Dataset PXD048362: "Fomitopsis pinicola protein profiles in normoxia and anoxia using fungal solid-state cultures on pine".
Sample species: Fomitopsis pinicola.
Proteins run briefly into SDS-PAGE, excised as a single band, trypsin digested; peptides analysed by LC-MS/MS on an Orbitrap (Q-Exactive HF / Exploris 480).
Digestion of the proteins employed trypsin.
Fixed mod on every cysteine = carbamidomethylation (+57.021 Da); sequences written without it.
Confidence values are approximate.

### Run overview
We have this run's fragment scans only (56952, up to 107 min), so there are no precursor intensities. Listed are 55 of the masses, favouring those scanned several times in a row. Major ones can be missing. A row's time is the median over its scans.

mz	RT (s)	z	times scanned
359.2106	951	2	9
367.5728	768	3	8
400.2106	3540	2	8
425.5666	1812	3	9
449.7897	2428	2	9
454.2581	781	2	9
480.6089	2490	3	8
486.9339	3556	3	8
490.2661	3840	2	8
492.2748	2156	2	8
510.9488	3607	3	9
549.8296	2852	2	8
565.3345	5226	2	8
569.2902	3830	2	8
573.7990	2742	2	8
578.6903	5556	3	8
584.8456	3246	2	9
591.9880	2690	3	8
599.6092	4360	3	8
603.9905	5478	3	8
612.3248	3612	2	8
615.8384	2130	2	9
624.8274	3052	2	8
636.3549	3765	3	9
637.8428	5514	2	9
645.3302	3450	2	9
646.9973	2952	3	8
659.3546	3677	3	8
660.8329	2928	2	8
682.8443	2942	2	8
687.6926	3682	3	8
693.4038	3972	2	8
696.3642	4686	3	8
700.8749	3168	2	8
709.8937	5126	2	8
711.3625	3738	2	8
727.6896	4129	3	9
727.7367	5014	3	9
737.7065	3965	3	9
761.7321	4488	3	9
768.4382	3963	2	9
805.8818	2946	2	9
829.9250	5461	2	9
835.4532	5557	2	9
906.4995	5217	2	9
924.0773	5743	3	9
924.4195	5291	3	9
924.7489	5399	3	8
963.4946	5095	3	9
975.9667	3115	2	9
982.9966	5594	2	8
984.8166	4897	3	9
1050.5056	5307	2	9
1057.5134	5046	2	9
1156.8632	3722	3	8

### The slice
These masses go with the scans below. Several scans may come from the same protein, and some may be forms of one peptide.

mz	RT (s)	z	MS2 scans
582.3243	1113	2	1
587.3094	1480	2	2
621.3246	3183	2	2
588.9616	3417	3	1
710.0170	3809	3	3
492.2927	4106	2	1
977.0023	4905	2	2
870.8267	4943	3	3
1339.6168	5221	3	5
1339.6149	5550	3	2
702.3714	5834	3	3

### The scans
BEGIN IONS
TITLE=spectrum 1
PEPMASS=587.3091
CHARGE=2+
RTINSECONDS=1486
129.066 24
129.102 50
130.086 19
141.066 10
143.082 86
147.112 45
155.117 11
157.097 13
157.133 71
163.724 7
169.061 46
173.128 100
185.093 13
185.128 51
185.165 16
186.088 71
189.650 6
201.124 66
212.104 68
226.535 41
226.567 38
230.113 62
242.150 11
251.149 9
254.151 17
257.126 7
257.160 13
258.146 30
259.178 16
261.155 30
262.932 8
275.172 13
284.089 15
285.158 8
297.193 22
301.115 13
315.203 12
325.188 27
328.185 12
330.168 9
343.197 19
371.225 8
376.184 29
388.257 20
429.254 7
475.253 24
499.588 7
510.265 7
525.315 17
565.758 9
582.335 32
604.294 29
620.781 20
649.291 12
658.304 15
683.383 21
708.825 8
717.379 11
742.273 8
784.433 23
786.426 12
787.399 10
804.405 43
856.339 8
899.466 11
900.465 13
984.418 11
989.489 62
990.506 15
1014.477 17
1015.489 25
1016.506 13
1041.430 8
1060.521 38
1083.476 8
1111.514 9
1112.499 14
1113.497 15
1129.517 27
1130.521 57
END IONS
Peak labels:
mz,ion
147.112,y_1+ +K
261.155,y_2+ +N
376.184,y_3+ +D
475.253,y_4+ +V
604.294,y_5+ +E
717.379,y_6+ +L
804.405,y_7+ +S
989.489,y_9+ +GQ
1060.521,y_10+ +A
185.128,b_2+ +IA
242.150,b_3+ +G
129.102,y_1-H2O+
130.086,y_1-NH3+
157.133,a_2+
257.126,AGQ internal
330.168,SLE internal
Proposed sequence: IAGQSLEVDNK (firm)
Source protein: Aldehyde dehydrogenase domain-containing protein (FOMPIDRAFT_1168103, S8DXK2, Fomitopsis schrenkii)
Looks chimeric with: AASLVGQDDDTTGHLQK (3+, m/z 585.96): b_2+ 143.082, b_3+ 230.113, y_2+ 275.172, b_4+ 343.197, y_3+ 388.257, y_4+ 525.315, y_5+ 582.335, y_6+ 683.383, y_7+ 784.433, y_10+ 1129.517

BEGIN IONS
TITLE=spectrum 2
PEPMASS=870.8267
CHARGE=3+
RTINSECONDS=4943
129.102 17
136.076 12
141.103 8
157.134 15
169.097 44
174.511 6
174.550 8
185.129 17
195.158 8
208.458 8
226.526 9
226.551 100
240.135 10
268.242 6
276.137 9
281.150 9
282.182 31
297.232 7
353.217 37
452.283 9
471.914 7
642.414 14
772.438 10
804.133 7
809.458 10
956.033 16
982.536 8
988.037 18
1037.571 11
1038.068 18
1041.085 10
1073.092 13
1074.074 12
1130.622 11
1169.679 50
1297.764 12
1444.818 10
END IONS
Peak labels:
mz,ion
642.414,y_6+
1169.679,y_11+
1297.764,y_12+ +K
1444.818,y_13+ +M(+15.99)
772.438,y_14++ +V
988.037,y_18++
1037.571,y_19++ +V
1073.092,y_20++ +A
809.458,y_23+++ +PAL
185.129,b_2+ +IA
282.182,b_3+ +P
353.217,b_4+ +A
129.102,y_1-H2O+
956.033,y_18-CH4SO++
1041.085,y_20-CH4SO++
157.134,a_2+
240.135,APA internal
1038.068,y_19++ iso1
Proposed sequence: IAPALAVGCTIVM(+15.99)KPSELTPLTALK (good)
Source protein: Aldehyde dehydrogenase domain-containing protein (FOMPIDRAFT_1168103, S8DXK2, Fomitopsis schrenkii)

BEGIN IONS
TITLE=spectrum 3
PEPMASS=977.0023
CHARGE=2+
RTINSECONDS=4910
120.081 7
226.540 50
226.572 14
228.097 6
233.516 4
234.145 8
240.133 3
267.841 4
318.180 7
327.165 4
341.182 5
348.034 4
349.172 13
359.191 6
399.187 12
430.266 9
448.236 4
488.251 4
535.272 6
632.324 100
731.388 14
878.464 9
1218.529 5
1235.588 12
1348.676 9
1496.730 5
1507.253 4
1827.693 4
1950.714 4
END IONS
Peak labels:
mz,ion
234.145,y_2+ +SK
349.172,y_3+ +D
448.236,y_4+ +V
535.272,y_5+ +S
632.324,y_6+ +P
731.388,y_7+ +V
878.464,y_8+ +F
1235.588,y_11+ +NNE
1348.676,y_12+ +I
327.165,b_4-H2O+
318.180,GLF internal
359.191,STGL internal
399.187,PSVD internal
120.081,Imm-F
Proposed sequence: VSTGLFINNEFVPSVDSK (firm)
Source protein: Aldehyde dehydrogenase domain-containing protein (FOMPIDRAFT_1168103, S8DXK2, Fomitopsis schrenkii)

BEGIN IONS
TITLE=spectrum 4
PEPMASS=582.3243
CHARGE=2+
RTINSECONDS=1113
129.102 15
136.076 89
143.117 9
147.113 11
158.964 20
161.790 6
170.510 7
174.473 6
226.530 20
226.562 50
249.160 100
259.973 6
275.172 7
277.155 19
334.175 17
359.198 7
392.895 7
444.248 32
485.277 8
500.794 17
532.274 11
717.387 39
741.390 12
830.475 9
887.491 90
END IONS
Peak labels:
mz,ion
147.113,y_1+ +K
275.172,y_3+ +GA
532.274,y_5+ +EQ
717.387,y_7+ +GK
359.198,y_7++
830.475,y_8+ +L
887.491,y_9+ +G
444.248,y_9++
500.794,y_10++ +I
277.155,b_2+ +YI
334.175,b_3+ +G
129.102,y_1-H2O+
249.160,a_2+
136.076,Imm-Y
Proposed sequence: YIGLGKEQGAK (firm)
Source protein: Aldehyde dehydrogenase domain-containing protein (FOMPIDRAFT_1168103, S8DXK2, Fomitopsis schrenkii)

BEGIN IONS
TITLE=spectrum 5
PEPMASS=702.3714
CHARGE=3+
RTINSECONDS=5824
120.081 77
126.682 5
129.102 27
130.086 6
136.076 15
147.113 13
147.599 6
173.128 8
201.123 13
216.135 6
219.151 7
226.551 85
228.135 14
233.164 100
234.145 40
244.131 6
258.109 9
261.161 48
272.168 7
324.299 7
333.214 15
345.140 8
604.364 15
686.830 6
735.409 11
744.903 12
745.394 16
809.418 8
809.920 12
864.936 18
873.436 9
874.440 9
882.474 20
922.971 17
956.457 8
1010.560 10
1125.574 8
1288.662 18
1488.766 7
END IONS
Peak labels:
mz,ion
147.113,y_1+ +K
234.145,y_2+ +S
333.214,y_3+ +V
604.364,y_6+ +SAL
735.409,y_7+ +M
882.474,y_8+ +F
1010.560,y_9+ +K
1288.662,y_11+ +YD
1488.766,y_13+ +SI
744.903,y_13++
809.418,y_14++ +E
873.436,y_15++ +Q
922.971,y_16++ +V
261.161,b_2+ +LF
129.102,y_1-H2O+
130.086,y_1-NH3+
216.135,y_2-H2O+
864.936,y_15-NH3++
233.164,a_2+
173.128,SI-CO internal
201.123,SI internal
228.135,VQ internal
244.131,DK internal
258.109,QE internal
345.140,QES internal
120.081,Imm-F
136.076,Imm-Y
809.920,y_14++ iso1
Proposed sequence: LFVQESIYDKFMSALVSK (firm)
Source protein: Aldehyde dehydrogenase domain-containing protein (FOMPIDRAFT_1168103, S8DXK2, Fomitopsis schrenkii)

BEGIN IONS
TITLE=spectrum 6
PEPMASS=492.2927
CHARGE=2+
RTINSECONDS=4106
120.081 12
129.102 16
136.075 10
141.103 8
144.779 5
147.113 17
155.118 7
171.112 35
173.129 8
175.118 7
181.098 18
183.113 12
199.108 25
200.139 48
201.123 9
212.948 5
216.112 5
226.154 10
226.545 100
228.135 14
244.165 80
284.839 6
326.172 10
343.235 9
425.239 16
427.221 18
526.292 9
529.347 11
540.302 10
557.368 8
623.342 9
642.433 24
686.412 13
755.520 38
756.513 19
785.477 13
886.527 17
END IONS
Peak labels:
mz,ion
147.113,y_1+ +K
244.165,y_2+ +P
343.235,y_3+ +V
557.368,y_5+ +IT
686.412,y_6+ +E
785.477,y_7+ +V
886.527,y_8+ +T
199.108,b_2+ +PT
427.221,b_4+ +VE
540.302,b_5+ +I
129.102,y_1-H2O+
226.154,y_2-H2O+
181.098,b_2-H2O+
623.342,b_6-H2O+
171.112,a_2+
173.129,TV-CO internal
183.113,TV-H2O internal
201.123,TV internal
Proposed sequence: PTVEITVPK (firm)
Source protein: Aldehyde dehydrogenase domain-containing protein (FOMPIDRAFT_1168103, S8DXK2, Fomitopsis schrenkii)

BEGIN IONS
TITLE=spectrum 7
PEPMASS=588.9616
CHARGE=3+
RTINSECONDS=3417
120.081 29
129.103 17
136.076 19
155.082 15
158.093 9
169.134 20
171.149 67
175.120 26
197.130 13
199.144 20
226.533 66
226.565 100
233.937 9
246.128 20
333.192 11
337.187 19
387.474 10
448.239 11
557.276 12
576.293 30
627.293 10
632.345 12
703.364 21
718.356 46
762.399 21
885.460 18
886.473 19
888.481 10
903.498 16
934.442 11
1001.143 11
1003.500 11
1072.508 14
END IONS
Peak labels:
mz,ion
175.120,y_1+ +R
448.239,y_3+ +CL
576.293,y_4+ +Q
762.399,y_6+ +SV
934.442,y_8+ +GD
718.356,b_6+
1003.500,b_9+ +IGD
158.093,y_1-NH3+
1072.508,b_10-H2O+
120.081,Imm-F
Proposed sequence: IARDFDIGDSVQCLR (good)
Source protein: Aldehyde dehydrogenase domain-containing protein (FOMPIDRAFT_1168103, S8DXK2, Fomitopsis schrenkii)

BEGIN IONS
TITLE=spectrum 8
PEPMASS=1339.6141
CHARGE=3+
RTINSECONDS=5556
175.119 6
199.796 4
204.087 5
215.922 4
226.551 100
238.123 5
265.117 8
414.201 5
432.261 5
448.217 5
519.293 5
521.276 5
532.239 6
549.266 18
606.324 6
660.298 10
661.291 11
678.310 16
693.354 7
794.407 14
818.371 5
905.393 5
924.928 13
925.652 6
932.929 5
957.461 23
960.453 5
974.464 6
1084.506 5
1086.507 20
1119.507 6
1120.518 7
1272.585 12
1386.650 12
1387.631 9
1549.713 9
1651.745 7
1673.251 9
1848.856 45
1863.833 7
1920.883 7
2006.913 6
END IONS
Peak labels:
mz,ion
175.119,y_1+ +R
432.261,y_4+ +SGL
519.293,y_5+ +S
606.324,y_6+ +S
693.354,y_7+ +S
794.407,y_8+ +T
957.461,y_9+ +Y
1086.507,y_10+ +E
1272.585,y_11+ +W
1386.650,y_12+ +N
1549.713,y_13+ +Y
1848.856,y_16+ +PTT
924.928,y_16++
960.453,y_17++ +A
2006.913,y_18+ +S
265.117,b_2+ +TY
549.266,b_5+ +ANV
678.310,b_6+ +E
532.239,b_5-NH3+
660.298,b_6-H2O+
661.291,b_6-NH3+
521.276,a_5+
414.201,ANVE internal
448.217,YANV internal
Proposed sequence: TYANVEPTSGASGM(+15.99)TLAEITSAPTTYNWEYTSSSSGLR (good)
Source protein: Glycoside hydrolase family 12 protein (FOMPIDRAFT_117399, S8DMD1, Fomitopsis schrenkii)

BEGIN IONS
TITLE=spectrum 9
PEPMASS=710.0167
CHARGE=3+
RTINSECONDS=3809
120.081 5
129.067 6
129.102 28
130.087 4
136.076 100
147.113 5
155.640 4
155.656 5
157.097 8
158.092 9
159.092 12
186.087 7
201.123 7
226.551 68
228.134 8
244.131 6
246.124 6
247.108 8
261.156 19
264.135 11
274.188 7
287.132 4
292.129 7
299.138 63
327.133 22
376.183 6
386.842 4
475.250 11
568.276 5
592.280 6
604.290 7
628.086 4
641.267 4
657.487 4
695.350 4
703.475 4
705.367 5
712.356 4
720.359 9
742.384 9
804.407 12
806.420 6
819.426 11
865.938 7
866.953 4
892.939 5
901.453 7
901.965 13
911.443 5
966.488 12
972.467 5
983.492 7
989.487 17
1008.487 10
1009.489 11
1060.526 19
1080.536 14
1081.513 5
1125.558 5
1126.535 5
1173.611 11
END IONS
Against scan 1, the neutral mass is about 954.42 Da heavier. Recurring here: that scan's y_1+, y_2+, y_3+, y_4+, y_5+, y_7+, y_9+ and y_10+.
Peak labels:
mz,ion
147.113,y_1+ +K
261.156,y_2+ +N
376.183,y_3+ +D
475.250,y_4+ +V
604.290,y_5+ +E
804.407,y_7+ +SL
989.487,y_9+ +GQ
1060.526,y_10+ +A
1173.611,y_11+ +I
865.938,y_16++
901.453,y_17++ +A
327.133,b_2+ +YY
641.267,b_5+ +AGW
129.102,y_1-H2O+
130.087,y_1-NH3+
244.131,y_2-NH3+
972.467,y_9-NH3+
892.939,y_17-NH3++
299.138,a_2+
129.067,AG internal
158.092,GQ-CO internal
186.087,GQ internal
201.123,SL internal
292.129,YAG internal
136.076,Imm-Y
159.092,Imm-W
Proposed sequence: YYAGWADKIAGQSLEVDNK (firm)
Source protein: Aldehyde dehydrogenase domain-containing protein (FOMPIDRAFT_1168103, S8DXK2, Fomitopsis schrenkii)

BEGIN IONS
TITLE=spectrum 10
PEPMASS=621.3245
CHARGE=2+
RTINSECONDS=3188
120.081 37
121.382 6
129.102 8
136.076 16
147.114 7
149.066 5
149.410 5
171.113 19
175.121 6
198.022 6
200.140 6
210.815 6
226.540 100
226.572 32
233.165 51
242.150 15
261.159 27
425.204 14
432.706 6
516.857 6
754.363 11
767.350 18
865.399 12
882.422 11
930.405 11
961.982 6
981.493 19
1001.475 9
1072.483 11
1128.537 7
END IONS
Against scan 5, the neutral mass is about 863.46 Da lighter. Recurring here: that scan's b_2+ and y_1+. Shifted by that mass: that scan's y_11+ to 425.204 (y_3+ here).
Peak labels:
mz,ion
147.114,y_1+ +K
425.204,y_3+ +YD
754.363,y_6+ +ESI
882.422,y_7+ +Q
981.493,y_8+ +V
1128.537,y_9+ +F
261.159,b_2+ +LF
129.102,y_1-H2O+
865.399,y_7-NH3+
432.706,y_7-H2O++
233.165,a_2+
120.081,Imm-F
136.076,Imm-Y
Proposed sequence: LFVQESIYDK (firm)
Source protein: Aldehyde dehydrogenase domain-containing protein (FOMPIDRAFT_1168103, S8DXK2, Fomitopsis schrenkii)

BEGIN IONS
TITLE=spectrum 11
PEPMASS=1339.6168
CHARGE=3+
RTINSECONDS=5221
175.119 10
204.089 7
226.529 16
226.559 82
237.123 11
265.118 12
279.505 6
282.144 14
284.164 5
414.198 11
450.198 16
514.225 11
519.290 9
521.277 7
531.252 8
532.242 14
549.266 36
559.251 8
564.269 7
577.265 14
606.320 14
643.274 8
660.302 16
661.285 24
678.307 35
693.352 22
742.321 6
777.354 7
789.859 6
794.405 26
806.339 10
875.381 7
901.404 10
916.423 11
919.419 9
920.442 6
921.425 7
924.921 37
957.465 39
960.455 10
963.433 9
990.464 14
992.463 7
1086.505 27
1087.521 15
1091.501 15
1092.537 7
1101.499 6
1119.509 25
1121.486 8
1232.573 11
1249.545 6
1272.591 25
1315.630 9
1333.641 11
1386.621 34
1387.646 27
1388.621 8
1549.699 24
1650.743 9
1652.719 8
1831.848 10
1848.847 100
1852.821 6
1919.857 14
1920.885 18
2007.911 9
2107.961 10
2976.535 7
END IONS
The same precursor as scan 8, but 6 min earlier. Recurring here: scan 8's y_9+, y_10+, y_11+, y_12+, y_13+, y_16+, y_16++ and y_17++.
Peak labels:
mz,ion
175.119,y_1+ +R
519.290,y_5+
606.320,y_6+ +S
693.352,y_7+ +S
794.405,y_8+ +T
957.465,y_9+ +Y
1086.505,y_10+ +E
1272.591,y_11+ +W
1386.621,y_12+ +N
1549.699,y_13+ +Y
1650.743,y_14+ +T
1848.847,y_16+ +PT
924.921,y_16++
1919.857,y_17+ +A
960.455,y_17++
2107.961,y_19+ +TS
265.118,b_2+ +TY
450.198,b_4+ +AN
549.266,b_5+ +V
678.307,b_6+ +E
963.433,b_9+ +PTS
1091.501,b_11+ +GA
916.423,y_16-NH3++
531.252,b_5-H2O+
532.242,b_5-NH3+
660.302,b_6-H2O+
661.285,b_6-NH3+
237.123,a_2+
414.198,ANVE internal
577.265,PTTYN internal
Proposed sequence: TYANVEPTSGASGM(+15.99)TLAEITSAPTTYNWEYTSSSSGLR (firm)
Source protein: Glycoside hydrolase family 12 protein (FOMPIDRAFT_117399, S8DMD1, Fomitopsis schrenkii)

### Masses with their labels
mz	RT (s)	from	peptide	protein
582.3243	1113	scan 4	YIGLGKEQGAK	Aldehyde dehydrogenase domain-containing protein (S8DXK2)
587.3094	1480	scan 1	IAGQSLEVDNK	Aldehyde dehydrogenase domain-containing protein (S8DXK2)
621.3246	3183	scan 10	LFVQESIYDK	Aldehyde dehydrogenase domain-containing protein (S8DXK2)
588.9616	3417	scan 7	IARDFDIGDSVQCLR	Aldehyde dehydrogenase domain-containing protein (S8DXK2)
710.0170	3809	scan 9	YYAGWADKIAGQSLEVDNK	Aldehyde dehydrogenase domain-containing protein (S8DXK2)
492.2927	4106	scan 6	PTVEITVPK	Aldehyde dehydrogenase domain-containing protein (S8DXK2)
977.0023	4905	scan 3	VSTGLFINNEFVPSVDSK	Aldehyde dehydrogenase domain-containing protein (S8DXK2)
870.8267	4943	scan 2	IAPALAVGCTIVM(+15.99)KPSELTPLTALK	Aldehyde dehydrogenase domain-containing protein (S8DXK2)
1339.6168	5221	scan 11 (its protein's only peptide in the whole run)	TYANVEPTSGASGM(+15.99)TLAEITSAPTTYNWEYTSSSSGLR	Glycoside hydrolase family 12 protein (S8DMD1) (rests on one peptide)
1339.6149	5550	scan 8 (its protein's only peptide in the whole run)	TYANVEPTSGASGM(+15.99)TLAEITSAPTTYNWEYTSSSSGLR	Glycoside hydrolase family 12 protein (S8DMD1) (rests on one peptide)
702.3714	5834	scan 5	LFVQESIYDKFMSALVSK	Aldehyde dehydrogenase domain-containing protein (S8DXK2)

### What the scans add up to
- Scans 1, 2, 3, 4, 5, 6, 7, 9 and 10: 9 peptides of Aldehyde dehydrogenase domain-containing protein (FOMPIDRAFT_1168103, S8DXK2, Fomitopsis schrenkii). These scans cover residues 4-12, 19-36, 117-150, 181-205, 310-327 and 358-368 of its 505 residues.